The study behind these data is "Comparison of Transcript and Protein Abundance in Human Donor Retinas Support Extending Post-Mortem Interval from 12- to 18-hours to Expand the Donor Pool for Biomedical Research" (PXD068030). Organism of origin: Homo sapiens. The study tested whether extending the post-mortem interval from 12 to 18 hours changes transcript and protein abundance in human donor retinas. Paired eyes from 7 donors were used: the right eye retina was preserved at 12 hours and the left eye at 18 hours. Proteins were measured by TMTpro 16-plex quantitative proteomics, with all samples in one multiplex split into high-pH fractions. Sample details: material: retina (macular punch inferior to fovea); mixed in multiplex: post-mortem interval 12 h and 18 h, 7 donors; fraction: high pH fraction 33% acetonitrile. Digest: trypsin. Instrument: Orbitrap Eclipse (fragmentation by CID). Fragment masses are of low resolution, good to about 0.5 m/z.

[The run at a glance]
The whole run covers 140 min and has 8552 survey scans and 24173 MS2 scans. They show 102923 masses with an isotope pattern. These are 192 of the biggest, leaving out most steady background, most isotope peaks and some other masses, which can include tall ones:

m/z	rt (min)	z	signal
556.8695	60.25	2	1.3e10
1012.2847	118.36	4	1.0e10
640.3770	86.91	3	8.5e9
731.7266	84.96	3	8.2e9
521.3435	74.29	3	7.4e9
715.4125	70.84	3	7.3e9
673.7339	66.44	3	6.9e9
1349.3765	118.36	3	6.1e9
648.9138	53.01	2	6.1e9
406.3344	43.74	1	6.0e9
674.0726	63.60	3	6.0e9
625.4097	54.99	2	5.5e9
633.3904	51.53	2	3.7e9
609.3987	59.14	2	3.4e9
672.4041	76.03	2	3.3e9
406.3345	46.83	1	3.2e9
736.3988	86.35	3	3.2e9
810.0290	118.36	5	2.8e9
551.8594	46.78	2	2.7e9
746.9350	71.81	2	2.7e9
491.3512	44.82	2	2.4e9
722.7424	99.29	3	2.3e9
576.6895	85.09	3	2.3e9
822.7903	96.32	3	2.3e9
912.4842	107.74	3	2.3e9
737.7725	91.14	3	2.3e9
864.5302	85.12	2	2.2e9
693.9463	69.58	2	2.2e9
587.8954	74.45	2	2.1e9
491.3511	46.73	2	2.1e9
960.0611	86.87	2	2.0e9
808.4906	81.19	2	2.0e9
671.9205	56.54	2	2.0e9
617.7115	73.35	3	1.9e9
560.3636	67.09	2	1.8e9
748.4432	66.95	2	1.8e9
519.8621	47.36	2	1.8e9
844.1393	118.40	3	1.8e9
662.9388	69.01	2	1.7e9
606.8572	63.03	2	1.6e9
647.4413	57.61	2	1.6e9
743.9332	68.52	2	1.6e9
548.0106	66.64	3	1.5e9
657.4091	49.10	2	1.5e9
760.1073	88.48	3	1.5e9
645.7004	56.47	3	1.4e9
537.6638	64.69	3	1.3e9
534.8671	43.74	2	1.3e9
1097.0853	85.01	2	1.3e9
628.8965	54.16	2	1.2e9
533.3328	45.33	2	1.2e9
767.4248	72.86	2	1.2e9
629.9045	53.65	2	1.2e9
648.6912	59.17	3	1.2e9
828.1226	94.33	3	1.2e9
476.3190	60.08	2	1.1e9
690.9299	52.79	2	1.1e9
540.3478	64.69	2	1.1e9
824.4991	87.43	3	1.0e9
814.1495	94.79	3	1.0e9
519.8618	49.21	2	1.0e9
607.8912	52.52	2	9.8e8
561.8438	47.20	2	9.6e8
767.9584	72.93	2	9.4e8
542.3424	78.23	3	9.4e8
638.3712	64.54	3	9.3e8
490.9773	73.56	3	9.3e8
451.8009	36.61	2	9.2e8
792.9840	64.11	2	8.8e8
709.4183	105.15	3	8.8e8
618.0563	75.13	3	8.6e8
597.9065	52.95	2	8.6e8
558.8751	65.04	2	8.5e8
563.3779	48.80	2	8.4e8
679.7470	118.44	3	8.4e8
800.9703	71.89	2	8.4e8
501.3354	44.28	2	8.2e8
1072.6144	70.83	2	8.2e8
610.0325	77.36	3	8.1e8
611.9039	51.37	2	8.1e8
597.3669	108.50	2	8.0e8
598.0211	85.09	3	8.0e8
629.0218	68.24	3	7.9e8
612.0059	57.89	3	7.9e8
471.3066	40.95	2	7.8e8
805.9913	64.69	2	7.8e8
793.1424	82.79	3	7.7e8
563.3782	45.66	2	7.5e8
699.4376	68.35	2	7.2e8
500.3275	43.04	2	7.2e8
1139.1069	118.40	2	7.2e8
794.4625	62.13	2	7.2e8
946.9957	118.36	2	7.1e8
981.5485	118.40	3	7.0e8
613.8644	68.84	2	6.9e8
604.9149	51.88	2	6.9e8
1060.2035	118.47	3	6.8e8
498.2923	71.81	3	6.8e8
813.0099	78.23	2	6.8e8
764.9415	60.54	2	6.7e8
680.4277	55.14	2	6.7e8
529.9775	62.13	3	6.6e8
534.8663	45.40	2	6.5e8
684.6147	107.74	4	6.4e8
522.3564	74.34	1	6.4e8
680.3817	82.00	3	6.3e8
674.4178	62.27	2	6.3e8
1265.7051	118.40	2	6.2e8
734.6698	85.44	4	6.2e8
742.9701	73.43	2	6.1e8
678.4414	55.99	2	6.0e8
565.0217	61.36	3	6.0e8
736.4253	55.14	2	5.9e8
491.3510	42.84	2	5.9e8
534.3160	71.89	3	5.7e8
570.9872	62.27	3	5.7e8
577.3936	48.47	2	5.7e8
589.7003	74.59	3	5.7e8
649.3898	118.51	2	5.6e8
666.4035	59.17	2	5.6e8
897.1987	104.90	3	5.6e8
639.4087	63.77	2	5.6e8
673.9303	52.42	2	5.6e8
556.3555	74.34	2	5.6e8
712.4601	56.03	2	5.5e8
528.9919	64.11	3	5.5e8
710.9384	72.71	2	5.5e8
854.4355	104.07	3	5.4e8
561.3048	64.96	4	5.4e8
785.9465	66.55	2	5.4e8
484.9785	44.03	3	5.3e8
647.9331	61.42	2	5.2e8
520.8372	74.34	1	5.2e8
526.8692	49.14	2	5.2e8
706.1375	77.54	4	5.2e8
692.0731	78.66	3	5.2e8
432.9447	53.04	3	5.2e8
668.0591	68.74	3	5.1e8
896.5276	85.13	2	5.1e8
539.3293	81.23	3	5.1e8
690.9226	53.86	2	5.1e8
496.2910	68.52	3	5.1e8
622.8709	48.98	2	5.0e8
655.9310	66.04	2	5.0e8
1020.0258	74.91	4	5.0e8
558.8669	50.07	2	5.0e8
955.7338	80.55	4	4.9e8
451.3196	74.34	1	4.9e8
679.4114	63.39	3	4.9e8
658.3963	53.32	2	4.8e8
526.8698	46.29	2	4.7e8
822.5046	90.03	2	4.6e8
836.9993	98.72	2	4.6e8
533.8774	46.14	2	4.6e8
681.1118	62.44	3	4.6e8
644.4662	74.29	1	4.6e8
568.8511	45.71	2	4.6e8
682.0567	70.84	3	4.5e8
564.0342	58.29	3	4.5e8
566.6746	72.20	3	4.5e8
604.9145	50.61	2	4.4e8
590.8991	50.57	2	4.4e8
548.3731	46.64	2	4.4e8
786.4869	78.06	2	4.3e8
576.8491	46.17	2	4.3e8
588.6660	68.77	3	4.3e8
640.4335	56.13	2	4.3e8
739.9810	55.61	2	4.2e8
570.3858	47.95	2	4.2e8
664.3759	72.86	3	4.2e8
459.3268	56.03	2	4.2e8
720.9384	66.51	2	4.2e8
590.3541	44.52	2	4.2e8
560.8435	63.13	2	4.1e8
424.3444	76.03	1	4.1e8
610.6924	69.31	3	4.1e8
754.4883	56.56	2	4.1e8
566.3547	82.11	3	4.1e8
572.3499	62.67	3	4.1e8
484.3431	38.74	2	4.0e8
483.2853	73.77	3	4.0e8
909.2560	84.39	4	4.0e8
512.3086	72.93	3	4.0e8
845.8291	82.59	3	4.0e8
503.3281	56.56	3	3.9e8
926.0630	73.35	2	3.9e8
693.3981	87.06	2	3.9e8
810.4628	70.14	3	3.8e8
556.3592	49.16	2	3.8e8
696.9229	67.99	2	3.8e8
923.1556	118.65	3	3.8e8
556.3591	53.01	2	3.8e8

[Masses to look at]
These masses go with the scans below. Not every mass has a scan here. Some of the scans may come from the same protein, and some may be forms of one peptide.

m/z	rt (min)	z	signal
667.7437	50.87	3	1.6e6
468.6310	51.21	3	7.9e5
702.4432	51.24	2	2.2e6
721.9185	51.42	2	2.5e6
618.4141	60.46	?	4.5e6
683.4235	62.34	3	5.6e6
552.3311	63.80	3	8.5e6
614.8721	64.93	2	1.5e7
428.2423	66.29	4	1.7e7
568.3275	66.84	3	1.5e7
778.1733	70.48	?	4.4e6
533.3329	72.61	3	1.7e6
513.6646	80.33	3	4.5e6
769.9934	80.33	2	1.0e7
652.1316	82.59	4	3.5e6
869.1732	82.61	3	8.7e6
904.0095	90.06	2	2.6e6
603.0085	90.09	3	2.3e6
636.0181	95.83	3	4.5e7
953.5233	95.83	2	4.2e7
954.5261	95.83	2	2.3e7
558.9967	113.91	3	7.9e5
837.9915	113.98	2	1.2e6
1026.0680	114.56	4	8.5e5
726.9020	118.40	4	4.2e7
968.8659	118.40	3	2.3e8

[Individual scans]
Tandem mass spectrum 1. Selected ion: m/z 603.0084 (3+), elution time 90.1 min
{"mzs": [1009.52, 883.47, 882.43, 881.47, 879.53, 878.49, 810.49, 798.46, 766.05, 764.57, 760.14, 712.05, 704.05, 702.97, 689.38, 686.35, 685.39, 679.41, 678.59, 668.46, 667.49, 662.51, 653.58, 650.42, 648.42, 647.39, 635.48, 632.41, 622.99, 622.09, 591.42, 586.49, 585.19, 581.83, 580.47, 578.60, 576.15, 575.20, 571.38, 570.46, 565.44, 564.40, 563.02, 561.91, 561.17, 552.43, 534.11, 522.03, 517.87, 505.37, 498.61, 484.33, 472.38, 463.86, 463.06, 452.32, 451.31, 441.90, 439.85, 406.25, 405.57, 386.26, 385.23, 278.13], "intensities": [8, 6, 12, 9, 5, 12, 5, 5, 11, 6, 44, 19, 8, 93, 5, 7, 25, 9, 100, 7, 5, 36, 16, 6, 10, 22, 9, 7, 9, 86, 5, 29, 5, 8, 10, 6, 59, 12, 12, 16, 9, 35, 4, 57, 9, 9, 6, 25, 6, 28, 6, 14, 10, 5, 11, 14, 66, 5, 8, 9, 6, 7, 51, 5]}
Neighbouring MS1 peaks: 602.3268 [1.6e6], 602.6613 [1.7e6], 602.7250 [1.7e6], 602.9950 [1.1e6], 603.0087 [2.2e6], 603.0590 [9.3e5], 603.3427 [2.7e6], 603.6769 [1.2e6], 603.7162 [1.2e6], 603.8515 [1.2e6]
Plausible peptides:
* (tmtpro)-TPFIDMINSVPLR: 99%
Annotated peaks:
- 385.23: y3 +PLR
- 484.33: y4 +V
- 571.38: y5 +S
- 685.39: y6 +N
- 798.46: y7 +I
- 406.25: b1 +(tmtpro)-T
- 650.42: b3 +PF
- 878.49: b5 +ID
- 439.85: b5^2+
- 1009.52: b6 +M
- 505.37: b6^2+
- 561.91: b7^2+ +I
- 662.51: b9^2+ +NS
- 712.05: b10^2+ +V
- 760.14: b11^2+ +P
- 570.46: y10-H2O^2+
- 632.41: b3-H2O
- 702.97: b10-H2O^2+
- 386.26: y3 isotope
- 686.35: y6 isotope
- 879.53: b5 isotope

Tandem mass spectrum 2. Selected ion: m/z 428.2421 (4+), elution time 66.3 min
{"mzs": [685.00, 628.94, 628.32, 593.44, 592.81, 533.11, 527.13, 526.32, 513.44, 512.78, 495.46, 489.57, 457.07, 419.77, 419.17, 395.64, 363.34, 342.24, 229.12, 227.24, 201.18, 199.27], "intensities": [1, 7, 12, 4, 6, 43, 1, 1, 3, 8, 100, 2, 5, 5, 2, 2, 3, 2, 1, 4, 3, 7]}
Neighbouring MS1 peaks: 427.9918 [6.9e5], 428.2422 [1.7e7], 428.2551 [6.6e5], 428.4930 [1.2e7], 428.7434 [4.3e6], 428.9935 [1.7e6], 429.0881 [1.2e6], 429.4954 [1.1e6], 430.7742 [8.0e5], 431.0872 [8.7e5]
Plausible peptides:
* LLDIAC(cam)WIHHK(tmtpro): 99%
Annotated peaks:
- 363.34: y3^2+ +HHK(tmtpro)
- 419.77: y4^2+ +I
- 512.78: y5^2+ +W
- 592.81: y6^2+ +C(cam)
- 395.64: y6^3+
- 628.32: y7^2+ +A
- 457.07: y8^3+ +I
- 495.46: y9^3+ +D
- 533.11: y10^3+ +L
- 227.24: b2 +LL
- 342.24: b3 +D
- 526.32: b5 +IA
- 199.27: a2

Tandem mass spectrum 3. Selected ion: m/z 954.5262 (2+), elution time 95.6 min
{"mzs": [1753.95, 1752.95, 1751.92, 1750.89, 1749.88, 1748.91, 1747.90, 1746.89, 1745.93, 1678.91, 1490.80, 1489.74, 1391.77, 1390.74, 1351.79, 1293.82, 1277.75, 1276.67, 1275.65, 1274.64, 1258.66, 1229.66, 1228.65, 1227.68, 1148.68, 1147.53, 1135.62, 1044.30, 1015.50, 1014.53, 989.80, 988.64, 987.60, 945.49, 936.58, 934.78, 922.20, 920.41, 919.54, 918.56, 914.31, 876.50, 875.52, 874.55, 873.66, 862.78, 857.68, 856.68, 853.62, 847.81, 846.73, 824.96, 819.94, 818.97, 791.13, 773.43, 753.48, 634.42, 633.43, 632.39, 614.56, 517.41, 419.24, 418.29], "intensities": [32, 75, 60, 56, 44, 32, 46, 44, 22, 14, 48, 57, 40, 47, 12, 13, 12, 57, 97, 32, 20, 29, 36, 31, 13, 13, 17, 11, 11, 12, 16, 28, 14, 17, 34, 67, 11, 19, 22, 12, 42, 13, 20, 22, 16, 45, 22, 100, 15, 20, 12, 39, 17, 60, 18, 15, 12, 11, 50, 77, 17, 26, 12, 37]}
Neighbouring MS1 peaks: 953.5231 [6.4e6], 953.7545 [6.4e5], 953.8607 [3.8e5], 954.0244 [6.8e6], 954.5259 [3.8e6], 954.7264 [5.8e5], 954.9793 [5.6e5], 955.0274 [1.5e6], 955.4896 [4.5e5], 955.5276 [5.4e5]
Plausible peptides:
* (tmtpro)-LVDQN(deam)IFSFYLSR selected as M+1: 55%
* something unlisted: 45%
Annotated peaks:
- 919.54: y7
- 1147.53: y9 +N(deam)I
- 1275.65: y10 +Q
- 1390.74: y11 +D
- 1489.74: y12 +V
- 418.29: b1 +(tmtpro)-L
- 517.41: b2 +V
- 632.39: b3 +D
- 875.52: b5 +QN(deam)
- 988.64: b6 +I
- 1135.62: b7 +F
- 1014.53: y8-H2O
- 1258.66: y10-NH3
- 1351.79: b9-H2O
- 419.24: b1 isotope
- 876.50: b5 isotope
- 989.80: b6 isotope
- 1276.67: y10 isotope
- 1391.77: y11 isotope
- 1490.80: y12 isotope

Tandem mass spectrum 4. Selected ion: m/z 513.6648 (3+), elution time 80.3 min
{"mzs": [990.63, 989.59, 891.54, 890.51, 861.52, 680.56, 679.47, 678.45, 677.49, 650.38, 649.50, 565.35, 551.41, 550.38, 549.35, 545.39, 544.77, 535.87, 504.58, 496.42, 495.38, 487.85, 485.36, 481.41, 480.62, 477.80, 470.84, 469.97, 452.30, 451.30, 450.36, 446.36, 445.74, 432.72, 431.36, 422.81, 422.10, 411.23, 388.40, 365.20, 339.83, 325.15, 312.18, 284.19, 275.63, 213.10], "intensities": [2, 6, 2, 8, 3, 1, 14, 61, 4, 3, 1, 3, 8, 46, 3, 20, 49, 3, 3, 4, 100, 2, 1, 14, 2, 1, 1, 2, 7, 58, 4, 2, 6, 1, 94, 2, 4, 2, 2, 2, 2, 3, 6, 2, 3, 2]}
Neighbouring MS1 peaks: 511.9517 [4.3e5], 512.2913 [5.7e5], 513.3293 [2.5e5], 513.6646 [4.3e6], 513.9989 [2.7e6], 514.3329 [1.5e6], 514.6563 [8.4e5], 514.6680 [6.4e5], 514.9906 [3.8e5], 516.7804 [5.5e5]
Plausible peptides:
* (tmtpro)-MLEVLVVK(tmtpro): 95%
Annotated peaks:
- 451.30: y1 +K(tmtpro)
- 550.38: y2 +V
- 325.15: y3^2+ +V
- 861.52: y5 +VL
- 431.36: y5^2+
- 549.35: b2 +(tmtpro)-ML
- 678.45: b3 +E
- 890.51: b5 +VL
- 445.74: b5^2+
- 989.59: b6 +V
- 495.38: b6^2+
- 544.77: b7^2+ +V
- 535.87: b7-H2O^2+
- 650.38: a3
- 452.30: y1 isotope
- 551.41: y2 isotope
- 679.47: b3 isotope
- 891.54: b5 isotope

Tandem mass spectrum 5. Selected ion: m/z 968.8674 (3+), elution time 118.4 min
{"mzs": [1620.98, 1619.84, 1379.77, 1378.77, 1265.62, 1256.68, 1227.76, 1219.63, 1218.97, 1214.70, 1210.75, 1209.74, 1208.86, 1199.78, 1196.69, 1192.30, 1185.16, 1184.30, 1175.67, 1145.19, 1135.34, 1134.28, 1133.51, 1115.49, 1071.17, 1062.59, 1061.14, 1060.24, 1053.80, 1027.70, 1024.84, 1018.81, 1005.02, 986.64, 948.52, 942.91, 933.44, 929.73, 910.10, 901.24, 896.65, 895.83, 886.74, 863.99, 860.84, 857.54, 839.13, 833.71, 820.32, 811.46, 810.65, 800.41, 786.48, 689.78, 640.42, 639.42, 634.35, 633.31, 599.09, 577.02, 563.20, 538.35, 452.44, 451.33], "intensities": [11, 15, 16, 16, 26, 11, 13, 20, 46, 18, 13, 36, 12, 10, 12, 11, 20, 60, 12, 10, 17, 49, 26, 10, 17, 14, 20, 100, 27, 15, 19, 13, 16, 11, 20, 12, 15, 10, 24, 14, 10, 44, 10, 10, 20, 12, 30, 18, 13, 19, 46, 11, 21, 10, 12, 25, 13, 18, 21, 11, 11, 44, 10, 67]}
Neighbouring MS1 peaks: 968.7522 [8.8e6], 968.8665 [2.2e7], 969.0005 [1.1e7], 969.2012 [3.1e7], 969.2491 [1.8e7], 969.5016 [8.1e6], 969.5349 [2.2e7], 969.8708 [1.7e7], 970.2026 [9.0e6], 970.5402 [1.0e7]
Plausible peptides:
* (tmtpro)-DYNLNDILLQLGIEEAFTSK(tmtpro): 99%
Annotated peaks:
- 451.33: y1 +K(tmtpro)
- 538.35: y2 +S
- 639.42: y3 +T
- 786.48: y4 +F
- 857.54: y5 +A
- 986.64: y6 +E
- 1115.49: y7 +E
- 933.44: y14^2+
- 1265.62: b8
- 1378.77: b9 +L
- 1619.84: b11 +QL
- 810.65: b11^2+
- 839.13: b12^2+ +G
- 895.83: b13^2+ +I
- 1024.84: b15^2+ +EE
- 1060.24: b16^2+ +A
- 1184.30: b18^2+ +FT
- 1227.76: b19^2+ +S
- 886.74: b13-H2O^2+
- 1218.97: b19-H2O^2+
- 452.44: y1 isotope
- 640.42: y3 isotope
- 1379.77: b9 isotope
- 1620.98: b11 isotope

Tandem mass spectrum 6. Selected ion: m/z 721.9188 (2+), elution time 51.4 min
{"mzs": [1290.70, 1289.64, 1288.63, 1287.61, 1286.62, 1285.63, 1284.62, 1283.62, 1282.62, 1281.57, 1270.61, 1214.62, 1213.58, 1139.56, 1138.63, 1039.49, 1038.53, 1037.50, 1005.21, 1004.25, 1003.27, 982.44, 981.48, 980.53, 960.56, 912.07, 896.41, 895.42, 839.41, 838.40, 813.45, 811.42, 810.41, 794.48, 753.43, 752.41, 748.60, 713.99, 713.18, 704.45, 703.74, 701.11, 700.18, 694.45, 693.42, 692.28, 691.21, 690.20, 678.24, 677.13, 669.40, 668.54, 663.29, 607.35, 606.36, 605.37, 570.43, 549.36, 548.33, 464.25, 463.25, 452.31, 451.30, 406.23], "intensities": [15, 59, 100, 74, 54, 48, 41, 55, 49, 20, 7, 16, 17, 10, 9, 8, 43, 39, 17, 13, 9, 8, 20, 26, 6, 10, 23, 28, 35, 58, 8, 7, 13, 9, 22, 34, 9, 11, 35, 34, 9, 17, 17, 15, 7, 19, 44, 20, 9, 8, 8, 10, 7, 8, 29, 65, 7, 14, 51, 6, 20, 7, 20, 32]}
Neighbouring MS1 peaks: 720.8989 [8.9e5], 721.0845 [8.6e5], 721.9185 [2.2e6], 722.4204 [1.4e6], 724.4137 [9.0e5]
Plausible peptides:
* (tmtpro)-TGPMFGPK(tmtpro): 99%
Annotated peaks:
- 451.30: y1 +K(tmtpro)
- 548.33: y2 +P
- 605.37: y3 +G
- 752.41: y4 +F
- 980.53: y6 +PM
- 1037.50: y7 +G
- 406.23: b1 +(tmtpro)-T
- 463.25: b2 +G
- 691.21: b4 +PM
- 838.40: b5 +F
- 895.42: b6 +G
- 663.29: a4
- 810.41: a5
- 713.18: parent-H2O^2+
- 452.31: y1 isotope
- 464.25: b2 isotope
- 549.36: y2 isotope
- 606.36: y3 isotope
- 692.28: b4 isotope
- 839.41: b5 isotope
- 981.48: y6 isotope

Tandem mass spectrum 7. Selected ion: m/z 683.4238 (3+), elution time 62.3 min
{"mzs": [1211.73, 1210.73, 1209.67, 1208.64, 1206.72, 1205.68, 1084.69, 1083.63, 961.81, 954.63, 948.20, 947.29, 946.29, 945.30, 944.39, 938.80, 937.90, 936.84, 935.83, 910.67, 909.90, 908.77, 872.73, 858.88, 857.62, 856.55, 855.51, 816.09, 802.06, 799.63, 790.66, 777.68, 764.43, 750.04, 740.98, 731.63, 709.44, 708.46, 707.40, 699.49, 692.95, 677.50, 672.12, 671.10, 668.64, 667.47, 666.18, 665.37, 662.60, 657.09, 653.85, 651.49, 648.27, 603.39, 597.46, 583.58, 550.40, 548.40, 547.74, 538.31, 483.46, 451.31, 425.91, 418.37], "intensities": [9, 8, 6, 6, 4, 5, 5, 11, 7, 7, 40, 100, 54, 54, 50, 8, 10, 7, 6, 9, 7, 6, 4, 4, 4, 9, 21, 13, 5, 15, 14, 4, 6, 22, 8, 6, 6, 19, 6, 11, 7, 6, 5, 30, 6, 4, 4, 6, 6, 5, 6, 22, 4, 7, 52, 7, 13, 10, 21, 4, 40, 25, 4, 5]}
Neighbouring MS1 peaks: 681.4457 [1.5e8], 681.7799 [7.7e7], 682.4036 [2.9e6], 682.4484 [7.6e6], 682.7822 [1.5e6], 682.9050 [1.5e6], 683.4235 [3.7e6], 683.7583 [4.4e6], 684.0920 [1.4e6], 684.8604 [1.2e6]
Plausible peptides:
* (tmtpro)-IK(tmtpro)DEVFGTVK(tmtpro): 99%
Annotated peaks:
- 451.31: y1 +K(tmtpro)
- 550.40: y2 +V
- 651.49: y3 +T
- 708.46: y4 +G
- 855.51: y5 +F
- 954.63: y6 +V
- 1083.63: y7 +E
- 816.09: y9^2+ +K(tmtpro)D
- 418.37: b1 +(tmtpro)-I
- 425.91: b2^2+ +K(tmtpro)
- 483.46: b3^2+ +D
- 547.74: b4^2+ +E
- 597.46: b5^2+ +V
- 671.10: b6^2+ +F
- 699.49: b7^2+ +G
- 750.04: b8^2+ +T
- 799.63: b9^2+ +V
- 740.98: b8-H2O^2+
- 790.66: b9-H2O^2+
- 709.44: y4 isotope
- 856.55: y5 isotope
- 1084.69: y7 isotope

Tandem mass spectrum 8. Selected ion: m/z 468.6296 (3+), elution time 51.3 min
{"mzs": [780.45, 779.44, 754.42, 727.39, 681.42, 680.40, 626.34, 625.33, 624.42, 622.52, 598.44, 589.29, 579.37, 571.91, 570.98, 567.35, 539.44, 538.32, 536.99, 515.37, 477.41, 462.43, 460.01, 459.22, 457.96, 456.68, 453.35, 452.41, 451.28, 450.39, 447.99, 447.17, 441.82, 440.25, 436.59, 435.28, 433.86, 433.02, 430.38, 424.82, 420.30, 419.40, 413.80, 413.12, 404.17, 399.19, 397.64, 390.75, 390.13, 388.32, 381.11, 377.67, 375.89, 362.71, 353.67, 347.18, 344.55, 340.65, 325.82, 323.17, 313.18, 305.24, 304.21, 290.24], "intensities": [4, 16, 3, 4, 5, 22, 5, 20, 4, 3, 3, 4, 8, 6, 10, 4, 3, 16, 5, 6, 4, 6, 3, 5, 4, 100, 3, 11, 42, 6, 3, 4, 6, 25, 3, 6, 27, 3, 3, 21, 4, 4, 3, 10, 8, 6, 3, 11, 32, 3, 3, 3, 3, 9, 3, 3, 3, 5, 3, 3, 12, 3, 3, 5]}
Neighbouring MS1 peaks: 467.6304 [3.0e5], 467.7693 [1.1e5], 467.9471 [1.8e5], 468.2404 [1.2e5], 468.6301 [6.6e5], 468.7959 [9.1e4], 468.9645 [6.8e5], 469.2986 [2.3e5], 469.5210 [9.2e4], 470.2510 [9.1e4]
Plausible peptides:
* (tmtpro)-YVIVSSK(tmtpro): 98%
Annotated peaks:
- 451.28: y1 +K(tmtpro)
- 538.32: y2 +S
- 625.33: y3 +S
- 313.18: y3^2+
- 362.71: y4^2+ +V
- 567.35: b2 +(tmtpro)-YV
- 680.40: b3 +I
- 779.44: b4 +V
- 390.13: b4^2+
- 433.86: b5^2+ +S
- 424.82: b5-H2O^2+
- 440.25: a1
- 452.41: y1 isotope
- 539.44: y2 isotope
- 626.34: y3 isotope
- 681.42: b3 isotope
- 780.45: b4 isotope

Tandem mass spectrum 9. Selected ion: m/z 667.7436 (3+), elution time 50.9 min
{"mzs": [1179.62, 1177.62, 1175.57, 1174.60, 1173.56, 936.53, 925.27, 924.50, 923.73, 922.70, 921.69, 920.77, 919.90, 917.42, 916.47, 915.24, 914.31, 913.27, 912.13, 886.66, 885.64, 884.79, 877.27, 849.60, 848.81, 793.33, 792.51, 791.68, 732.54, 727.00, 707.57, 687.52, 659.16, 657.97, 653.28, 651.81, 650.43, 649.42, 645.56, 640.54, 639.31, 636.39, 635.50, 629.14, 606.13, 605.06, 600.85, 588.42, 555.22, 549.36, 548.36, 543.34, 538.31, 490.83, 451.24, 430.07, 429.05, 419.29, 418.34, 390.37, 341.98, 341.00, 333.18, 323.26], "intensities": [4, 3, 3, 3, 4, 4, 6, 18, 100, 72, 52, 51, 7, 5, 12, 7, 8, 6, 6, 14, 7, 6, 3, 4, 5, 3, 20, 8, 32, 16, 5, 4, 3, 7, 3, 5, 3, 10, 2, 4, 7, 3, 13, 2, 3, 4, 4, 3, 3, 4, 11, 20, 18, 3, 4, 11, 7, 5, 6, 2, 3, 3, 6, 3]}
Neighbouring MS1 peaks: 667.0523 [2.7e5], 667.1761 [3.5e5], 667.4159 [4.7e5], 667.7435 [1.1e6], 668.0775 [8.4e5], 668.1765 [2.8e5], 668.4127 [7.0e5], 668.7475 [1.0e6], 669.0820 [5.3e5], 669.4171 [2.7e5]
Plausible peptides:
* (tmtpro)-LGLVNDK(tmtpro)DSK(tmtpro): 99%
Annotated peaks:
- 451.24: y1 +K(tmtpro)
- 538.31: y2 +S
- 653.28: y3 +D
- 543.34: y4^2+ +K(tmtpro)
- 600.85: y5^2+ +D
- 657.97: y6^2+ +N
- 707.57: y7^2+ +V
- 792.51: y9^2+ +GL
- 418.34: b1 +(tmtpro)-L
- 588.42: b3 +GL
- 687.52: b4 +V
- 916.47: b6 +ND
- 732.54: b8^2+ +K(tmtpro)D
- 635.50: y3-H2O
- 390.37: a1
- 917.42: b6 isotope

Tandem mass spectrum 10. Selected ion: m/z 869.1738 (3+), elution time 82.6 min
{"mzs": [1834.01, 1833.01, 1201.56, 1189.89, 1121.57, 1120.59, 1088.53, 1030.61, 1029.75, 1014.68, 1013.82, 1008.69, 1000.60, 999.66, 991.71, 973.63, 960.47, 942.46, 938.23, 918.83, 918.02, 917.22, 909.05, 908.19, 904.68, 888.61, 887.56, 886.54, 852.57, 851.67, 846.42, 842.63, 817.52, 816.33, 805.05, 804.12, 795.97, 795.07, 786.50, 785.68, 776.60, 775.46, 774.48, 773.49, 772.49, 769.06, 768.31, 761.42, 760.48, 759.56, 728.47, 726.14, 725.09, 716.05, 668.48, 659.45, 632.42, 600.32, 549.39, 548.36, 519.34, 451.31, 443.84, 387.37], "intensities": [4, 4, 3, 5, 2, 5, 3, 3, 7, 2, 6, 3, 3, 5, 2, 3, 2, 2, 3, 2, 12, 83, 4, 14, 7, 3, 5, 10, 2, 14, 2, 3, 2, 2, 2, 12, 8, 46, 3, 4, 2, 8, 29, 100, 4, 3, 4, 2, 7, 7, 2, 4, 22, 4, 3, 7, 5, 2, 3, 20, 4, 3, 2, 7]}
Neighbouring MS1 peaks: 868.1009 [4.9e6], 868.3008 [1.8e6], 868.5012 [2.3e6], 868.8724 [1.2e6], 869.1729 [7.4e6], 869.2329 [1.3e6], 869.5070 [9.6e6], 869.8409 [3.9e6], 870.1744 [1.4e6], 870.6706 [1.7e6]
Plausible peptides:
* (tmtpro)-TILQGSSEGTGLSALLPQPK(tmtpro): 99%
Annotated peaks:
- 451.31: y1 +K(tmtpro)
- 548.36: y2 +P
- 773.49: y4 +PQ
- 387.37: y4^2+
- 886.54: y5 +L
- 443.84: y5^2+
- 999.66: y6 +L
- 519.34: b2 +(tmtpro)-TI
- 632.42: b3 +L
- 817.52: b5 +QG
- 904.68: b6 +S
- 991.71: b7 +S
- 1120.59: b8 +E
- 668.48: b11^2+ +GTG
- 725.09: b12^2+ +L
- 768.31: b13^2+ +S
- 804.12: b14^2+ +A
- 1833.01: b16 +LL
- 917.22: b16^2+
- 1029.75: b18^2+ +PQ
- 973.63: b7-H2O
- 716.05: b12-H2O^2+
- 759.56: b13-H2O^2+
- 795.07: b14-H2O^2+
- 908.19: b16-H2O^2+
- 851.67: y14^2+ or b15-H2O^2+
- 549.39: y2 isotope
- 774.48: y4 isotope
- 1000.60: y6 isotope
- 1121.57: b8 isotope
- 1834.01: b16 isotope

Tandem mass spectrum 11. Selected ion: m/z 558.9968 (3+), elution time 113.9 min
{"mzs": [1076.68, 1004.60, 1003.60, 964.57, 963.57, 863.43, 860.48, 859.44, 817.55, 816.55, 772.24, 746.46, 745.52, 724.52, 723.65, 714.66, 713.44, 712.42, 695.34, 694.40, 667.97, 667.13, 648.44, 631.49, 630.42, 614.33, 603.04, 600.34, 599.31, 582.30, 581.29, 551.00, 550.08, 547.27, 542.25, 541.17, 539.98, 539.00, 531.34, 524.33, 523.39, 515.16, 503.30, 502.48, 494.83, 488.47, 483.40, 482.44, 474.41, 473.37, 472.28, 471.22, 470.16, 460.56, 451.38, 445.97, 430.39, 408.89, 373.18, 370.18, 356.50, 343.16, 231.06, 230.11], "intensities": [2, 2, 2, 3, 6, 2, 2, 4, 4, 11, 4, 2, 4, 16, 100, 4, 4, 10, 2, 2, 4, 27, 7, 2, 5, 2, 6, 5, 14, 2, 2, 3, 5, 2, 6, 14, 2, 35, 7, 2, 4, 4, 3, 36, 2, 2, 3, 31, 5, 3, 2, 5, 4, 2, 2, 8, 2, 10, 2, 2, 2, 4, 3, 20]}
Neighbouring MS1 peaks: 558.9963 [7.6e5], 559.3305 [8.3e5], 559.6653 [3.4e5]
Plausible peptides:
* (tmtpro)-LIVDAFLQQLPN: 90%
Annotated peaks:
- 230.11: y2 +PN
- 343.16: y3 +L
- 471.22: y4 +Q
- 599.31: y5 +Q
- 712.42: y6 +L
- 859.44: y7 +F
- 531.34: b2 +(tmtpro)-LI
- 630.42: b3 +V
- 745.52: b4 +D
- 816.55: b5 +A
- 408.89: b5^2+
- 963.57: b6 +F
- 482.44: b6^2+
- 1076.68: b7 +L
- 539.00: b7^2+
- 603.04: b8^2+ +Q
- 667.13: b9^2+ +Q
- 723.65: b10^2+ +L
- 581.29: y5-H2O
- 582.30: y5-NH3
- 473.37: b6-H2O^2+
- 472.28: y4 isotope
- 600.34: y5 isotope
- 631.49: b3 isotope
- 713.44: y6 isotope
- 746.46: b4 isotope
- 817.55: b5 isotope
- 860.48: y7 isotope
- 964.57: b6 isotope

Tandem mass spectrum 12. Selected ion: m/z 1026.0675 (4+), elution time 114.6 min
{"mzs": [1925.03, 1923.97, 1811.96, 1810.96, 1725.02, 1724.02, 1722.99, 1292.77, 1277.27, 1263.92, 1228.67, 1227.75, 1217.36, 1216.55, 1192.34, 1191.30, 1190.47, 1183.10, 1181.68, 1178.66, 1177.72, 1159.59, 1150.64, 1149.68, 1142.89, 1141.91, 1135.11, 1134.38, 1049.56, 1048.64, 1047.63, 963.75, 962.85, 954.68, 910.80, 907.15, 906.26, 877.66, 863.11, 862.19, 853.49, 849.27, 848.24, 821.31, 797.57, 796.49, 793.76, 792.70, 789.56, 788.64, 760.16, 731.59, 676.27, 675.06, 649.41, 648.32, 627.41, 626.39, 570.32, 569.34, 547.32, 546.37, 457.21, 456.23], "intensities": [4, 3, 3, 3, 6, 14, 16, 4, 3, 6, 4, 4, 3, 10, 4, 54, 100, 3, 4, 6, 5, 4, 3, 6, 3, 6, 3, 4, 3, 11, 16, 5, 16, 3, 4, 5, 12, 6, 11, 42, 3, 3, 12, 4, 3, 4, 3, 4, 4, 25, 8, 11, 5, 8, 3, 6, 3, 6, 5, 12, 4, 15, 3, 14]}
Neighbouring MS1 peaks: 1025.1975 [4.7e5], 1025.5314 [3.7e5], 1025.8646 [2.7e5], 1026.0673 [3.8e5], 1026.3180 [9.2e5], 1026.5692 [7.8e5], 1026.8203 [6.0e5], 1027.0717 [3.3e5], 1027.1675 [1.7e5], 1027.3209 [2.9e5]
Plausible peptides:
* (tmtpro)-LQPPPPLPFGLGGFPPPPGVSPAEAAGVGEGLGLGLPSPR: 60%
* something unlisted: 40%
Annotated peaks:
- 456.23: y4
- 569.34: y5 +L
- 796.49: y8 +GLG
- 1190.47: y26^2+
- 546.37: b2 +(tmtpro)-LQ
- 1047.63: b7
- 731.59: b11^2+
- 788.64: b13^2+ +GG
- 1722.99: b14 +F
- 862.19: b14^2+
- 1134.38: b20^2+
- 1177.72: b21^2+ +S
- 457.21: y4 isotope
- 547.32: b2 isotope
- 570.32: y5 isotope
- 797.57: y8 isotope
- 1048.64: b7 isotope
- 1724.02: b14 isotope

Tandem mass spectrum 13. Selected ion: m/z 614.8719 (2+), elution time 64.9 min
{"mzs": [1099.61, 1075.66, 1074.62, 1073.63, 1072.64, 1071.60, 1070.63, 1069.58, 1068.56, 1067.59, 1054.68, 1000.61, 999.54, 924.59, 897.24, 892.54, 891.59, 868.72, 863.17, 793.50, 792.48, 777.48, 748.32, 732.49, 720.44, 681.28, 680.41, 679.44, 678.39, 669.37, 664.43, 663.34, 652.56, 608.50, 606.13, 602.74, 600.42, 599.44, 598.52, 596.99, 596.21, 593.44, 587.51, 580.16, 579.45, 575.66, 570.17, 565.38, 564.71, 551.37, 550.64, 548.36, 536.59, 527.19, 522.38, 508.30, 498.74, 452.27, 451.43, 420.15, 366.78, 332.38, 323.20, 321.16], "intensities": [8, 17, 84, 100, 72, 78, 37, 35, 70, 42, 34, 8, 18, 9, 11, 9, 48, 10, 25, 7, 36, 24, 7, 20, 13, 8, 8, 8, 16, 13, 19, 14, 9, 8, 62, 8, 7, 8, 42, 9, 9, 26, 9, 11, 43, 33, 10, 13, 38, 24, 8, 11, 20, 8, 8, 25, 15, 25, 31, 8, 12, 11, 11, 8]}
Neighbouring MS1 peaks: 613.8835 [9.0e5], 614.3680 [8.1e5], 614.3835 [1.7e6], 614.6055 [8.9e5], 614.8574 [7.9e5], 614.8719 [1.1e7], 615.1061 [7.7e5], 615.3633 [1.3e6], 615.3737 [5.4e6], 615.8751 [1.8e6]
Plausible peptides:
* (tmtpro)-FVLQVYR: 99%
Annotated peaks:
- 565.38: y4
- 678.39: y5 +L
- 777.48: y6 +V
- 452.27: b1 +(tmtpro)-F
- 551.37: b2 +V
- 664.43: b3 +L
- 792.48: b4 +Q
- 891.59: b5 +V
- 1054.68: b6 +Y
- 321.16: y2-NH3
- 420.15: y3-NH3
- 606.13: parent-H2O^2+
- 679.44: y5 isotope
- 793.50: b4 isotope
- 892.54: b5 isotope

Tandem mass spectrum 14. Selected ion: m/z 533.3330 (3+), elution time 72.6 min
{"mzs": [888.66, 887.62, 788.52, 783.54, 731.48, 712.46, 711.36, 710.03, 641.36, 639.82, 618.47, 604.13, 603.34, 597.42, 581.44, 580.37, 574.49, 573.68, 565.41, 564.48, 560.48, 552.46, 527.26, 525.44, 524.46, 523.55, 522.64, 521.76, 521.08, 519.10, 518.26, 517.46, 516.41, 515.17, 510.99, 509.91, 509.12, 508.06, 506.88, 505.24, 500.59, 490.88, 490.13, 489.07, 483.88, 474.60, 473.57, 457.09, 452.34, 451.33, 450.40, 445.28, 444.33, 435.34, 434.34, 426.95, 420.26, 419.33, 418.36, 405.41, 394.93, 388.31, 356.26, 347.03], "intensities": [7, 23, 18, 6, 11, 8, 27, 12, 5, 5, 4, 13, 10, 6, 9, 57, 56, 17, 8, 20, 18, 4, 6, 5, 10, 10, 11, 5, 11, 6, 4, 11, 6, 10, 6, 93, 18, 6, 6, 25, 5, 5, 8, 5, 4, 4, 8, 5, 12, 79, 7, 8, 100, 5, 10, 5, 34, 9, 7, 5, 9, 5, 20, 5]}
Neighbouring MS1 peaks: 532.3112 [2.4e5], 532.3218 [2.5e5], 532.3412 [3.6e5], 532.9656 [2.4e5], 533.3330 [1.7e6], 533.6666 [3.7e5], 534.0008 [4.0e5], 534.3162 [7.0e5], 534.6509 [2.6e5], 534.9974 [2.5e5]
Plausible peptides:
* (tmtpro)-TVLLGVMEK(tmtpro): 99%
Annotated peaks:
- 451.33: y1 +K(tmtpro)
- 580.37: y2 +E
- 711.36: y3 +M
- 356.26: y3^2+
- 490.88: y6^2+ +LGV
- 505.24: b2 +(tmtpro)-TV
- 618.47: b3 +L
- 731.48: b4 +L
- 788.52: b5 +G
- 394.93: b5^2+
- 887.62: b6 +V
- 444.33: b6^2+
- 509.91: b7^2+ +M
- 574.49: b8^2+ +E
- 434.34: y5^2+ or y1-NH3
- 452.34: y1 isotope
- 581.44: y2 isotope
- 712.46: y3 isotope
- 888.66: b6 isotope

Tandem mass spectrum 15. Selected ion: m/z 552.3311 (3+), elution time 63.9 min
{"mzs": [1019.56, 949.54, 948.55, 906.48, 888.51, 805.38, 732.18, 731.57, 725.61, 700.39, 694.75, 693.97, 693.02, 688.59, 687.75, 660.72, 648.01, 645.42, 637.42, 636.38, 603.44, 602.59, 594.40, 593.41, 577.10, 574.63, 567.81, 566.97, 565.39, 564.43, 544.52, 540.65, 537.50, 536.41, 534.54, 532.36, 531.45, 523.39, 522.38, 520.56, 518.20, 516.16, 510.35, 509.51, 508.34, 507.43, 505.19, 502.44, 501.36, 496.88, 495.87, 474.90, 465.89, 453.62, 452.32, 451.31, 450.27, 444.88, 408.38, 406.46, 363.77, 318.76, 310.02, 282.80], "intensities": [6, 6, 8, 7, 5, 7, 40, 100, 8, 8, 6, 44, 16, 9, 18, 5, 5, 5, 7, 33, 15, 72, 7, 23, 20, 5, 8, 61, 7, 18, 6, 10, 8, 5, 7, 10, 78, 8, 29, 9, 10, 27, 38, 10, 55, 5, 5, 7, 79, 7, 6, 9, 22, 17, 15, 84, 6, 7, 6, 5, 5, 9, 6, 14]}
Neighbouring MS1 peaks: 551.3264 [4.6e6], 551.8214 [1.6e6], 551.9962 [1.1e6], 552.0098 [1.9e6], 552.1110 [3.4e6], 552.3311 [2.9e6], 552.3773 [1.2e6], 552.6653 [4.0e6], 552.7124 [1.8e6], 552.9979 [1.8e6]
Plausible peptides:
* (tmtpro)-GGLLC(cam)TLQGK(tmtpro): 90%
Annotated peaks:
- 451.31: y1 +K(tmtpro)
- 508.34: y2 +G
- 636.38: y3 +Q
- 318.76: y3^2+
- 645.42: b4
- 805.38: b5 +C(cam)
- 906.48: b6 +T
- 453.62: b6^2+
- 1019.56: b7 +L
- 510.35: b7^2+
- 602.59: b9^2+ +QG
- 731.57: y4-H2O
- 888.51: b6-H2O
- 501.36: b7-H2O^2+
- 452.32: y1 isotope
- 509.51: y2 isotope
- 637.42: y3 isotope

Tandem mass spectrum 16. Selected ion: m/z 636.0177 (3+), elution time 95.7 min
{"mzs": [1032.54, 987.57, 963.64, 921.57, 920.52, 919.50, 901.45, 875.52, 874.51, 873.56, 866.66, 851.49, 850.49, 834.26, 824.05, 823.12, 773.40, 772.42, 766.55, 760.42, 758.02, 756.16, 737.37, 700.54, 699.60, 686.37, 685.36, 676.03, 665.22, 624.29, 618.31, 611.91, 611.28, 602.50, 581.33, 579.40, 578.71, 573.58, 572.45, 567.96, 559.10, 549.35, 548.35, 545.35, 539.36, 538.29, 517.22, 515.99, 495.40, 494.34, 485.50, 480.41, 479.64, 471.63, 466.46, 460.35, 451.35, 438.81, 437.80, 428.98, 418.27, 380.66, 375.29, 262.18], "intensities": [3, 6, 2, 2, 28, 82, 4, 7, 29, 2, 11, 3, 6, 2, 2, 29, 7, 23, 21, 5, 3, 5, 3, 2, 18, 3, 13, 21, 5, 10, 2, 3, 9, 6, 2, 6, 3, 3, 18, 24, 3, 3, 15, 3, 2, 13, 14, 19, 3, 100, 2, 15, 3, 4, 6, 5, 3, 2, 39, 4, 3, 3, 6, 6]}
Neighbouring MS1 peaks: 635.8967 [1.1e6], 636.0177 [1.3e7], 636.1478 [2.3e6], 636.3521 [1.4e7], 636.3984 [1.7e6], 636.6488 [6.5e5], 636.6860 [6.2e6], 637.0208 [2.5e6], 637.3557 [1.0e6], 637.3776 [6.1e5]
Plausible peptides:
* (tmtpro)-LVDQNIFSFYLSR: 99%
Annotated peaks:
- 262.18: y2 +SR
- 375.29: y3 +L
- 538.29: y4 +Y
- 685.36: y5 +F
- 772.42: y6 +S
- 919.50: y7 +F
- 460.35: y7^2+
- 1032.54: y8 +I
- 418.27: b1 +(tmtpro)-L
- 760.42: b4 +VDQ
- 874.51: b5 +N
- 437.80: b5^2+
- 987.57: b6 +I
- 494.34: b6^2+
- 567.96: b7^2+ +F
- 611.28: b8^2+ +S
- 766.55: b10^2+ +FY
- 823.12: b11^2+ +L
- 866.66: b12^2+ +S
- 901.45: y7-H2O
- 676.03: b9-H2O^2+
- 539.36: y4 isotope
- 773.40: y6 isotope
- 875.52: b5 isotope
- 920.52: y7 isotope

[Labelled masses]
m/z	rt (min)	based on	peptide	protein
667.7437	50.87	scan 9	(tmtpro)-LGLVNDK(tmtpro)DSK(tmtpro)	UPF2
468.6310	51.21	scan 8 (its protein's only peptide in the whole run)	(tmtpro)-YVIVSSK(tmtpro)	ROCK2 (rests on one peptide)
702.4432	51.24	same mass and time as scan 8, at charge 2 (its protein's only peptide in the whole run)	(tmtpro)-YVIVSSK(tmtpro)	ROCK2 (rests on one peptide)
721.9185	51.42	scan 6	(tmtpro)-TGPMFGPK(tmtpro)	GBA2
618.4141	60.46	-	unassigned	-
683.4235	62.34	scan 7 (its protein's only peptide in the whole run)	(tmtpro)-IK(tmtpro)DEVFGTVK(tmtpro)	TWF1 (rests on one peptide)
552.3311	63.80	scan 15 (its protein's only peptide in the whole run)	(tmtpro)-GGLLC(cam)TLQGK(tmtpro)	GPAA1 (rests on one peptide)
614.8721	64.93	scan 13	(tmtpro)-FVLQVYR	GBA2
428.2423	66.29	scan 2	LLDIAC(cam)WIHHK(tmtpro)	CTSD
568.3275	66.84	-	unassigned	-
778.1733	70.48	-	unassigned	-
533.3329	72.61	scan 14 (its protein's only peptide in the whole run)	(tmtpro)-TVLLGVMEK(tmtpro)	KIAA1549 (rests on one peptide)
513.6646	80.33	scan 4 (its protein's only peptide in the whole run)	(tmtpro)-MLEVLVVK(tmtpro)	TRPM2 (rests on one peptide)
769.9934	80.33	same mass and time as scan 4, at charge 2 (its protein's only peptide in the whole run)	(tmtpro)-MLEVLVVK(tmtpro)	TRPM2 (rests on one peptide)
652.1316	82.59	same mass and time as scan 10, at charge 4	(tmtpro)-TILQGSSEGTGLSALLPQPK(tmtpro)	PRCC
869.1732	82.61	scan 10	(tmtpro)-TILQGSSEGTGLSALLPQPK(tmtpro)	PRCC
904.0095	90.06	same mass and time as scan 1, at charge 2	(tmtpro)-TPFIDMINSVPLR	GBA2
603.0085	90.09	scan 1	(tmtpro)-TPFIDMINSVPLR	GBA2
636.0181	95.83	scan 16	(tmtpro)-LVDQNIFSFYLSR	CTSD
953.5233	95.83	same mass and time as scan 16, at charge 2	(tmtpro)-LVDQNIFSFYLSR	CTSD
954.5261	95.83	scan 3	(tmtpro)-LVDQN(deam)IFSFYLSR selected as M+1 (uncertain)	CTSD, if the peptide is right
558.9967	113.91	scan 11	(tmtpro)-LIVDAFLQQLPN	UPF2
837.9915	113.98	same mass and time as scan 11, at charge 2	(tmtpro)-LIVDAFLQQLPN	UPF2
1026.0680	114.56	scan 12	(tmtpro)-LQPPPPLPFGLGGFPPPPGVSPAEAAGVGEGLGLGLPSPR (uncertain)	PRCC, if the peptide is right
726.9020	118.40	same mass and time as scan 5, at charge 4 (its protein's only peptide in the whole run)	(tmtpro)-DYNLNDILLQLGIEEAFTSK(tmtpro)	SERPINA3 (rests on one peptide)
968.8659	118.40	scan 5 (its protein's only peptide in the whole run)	(tmtpro)-DYNLNDILLQLGIEEAFTSK(tmtpro)	SERPINA3 (rests on one peptide)

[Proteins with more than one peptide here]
- Scans 1, 6 and 13: 3 peptides of Non-lysosomal glucosylceramidase (GBA2, Q9HCG7). These scans cover residues 135-147, 624-630 and 911-918 of its 927 residues.
- Scans 2 and 16: 2 peptides of Cathepsin D (CTSD, P07339). These scans cover residues 112-122 and 223-235 of its 412 residues. Scan 3 may belong here too.
- Scans 9 and 11: 2 peptides of Regulator of nonsense transcripts 2 (UPF2, Q9HAU5). These scans cover residues 566-577 and 1011-1020 of its 1272 residues.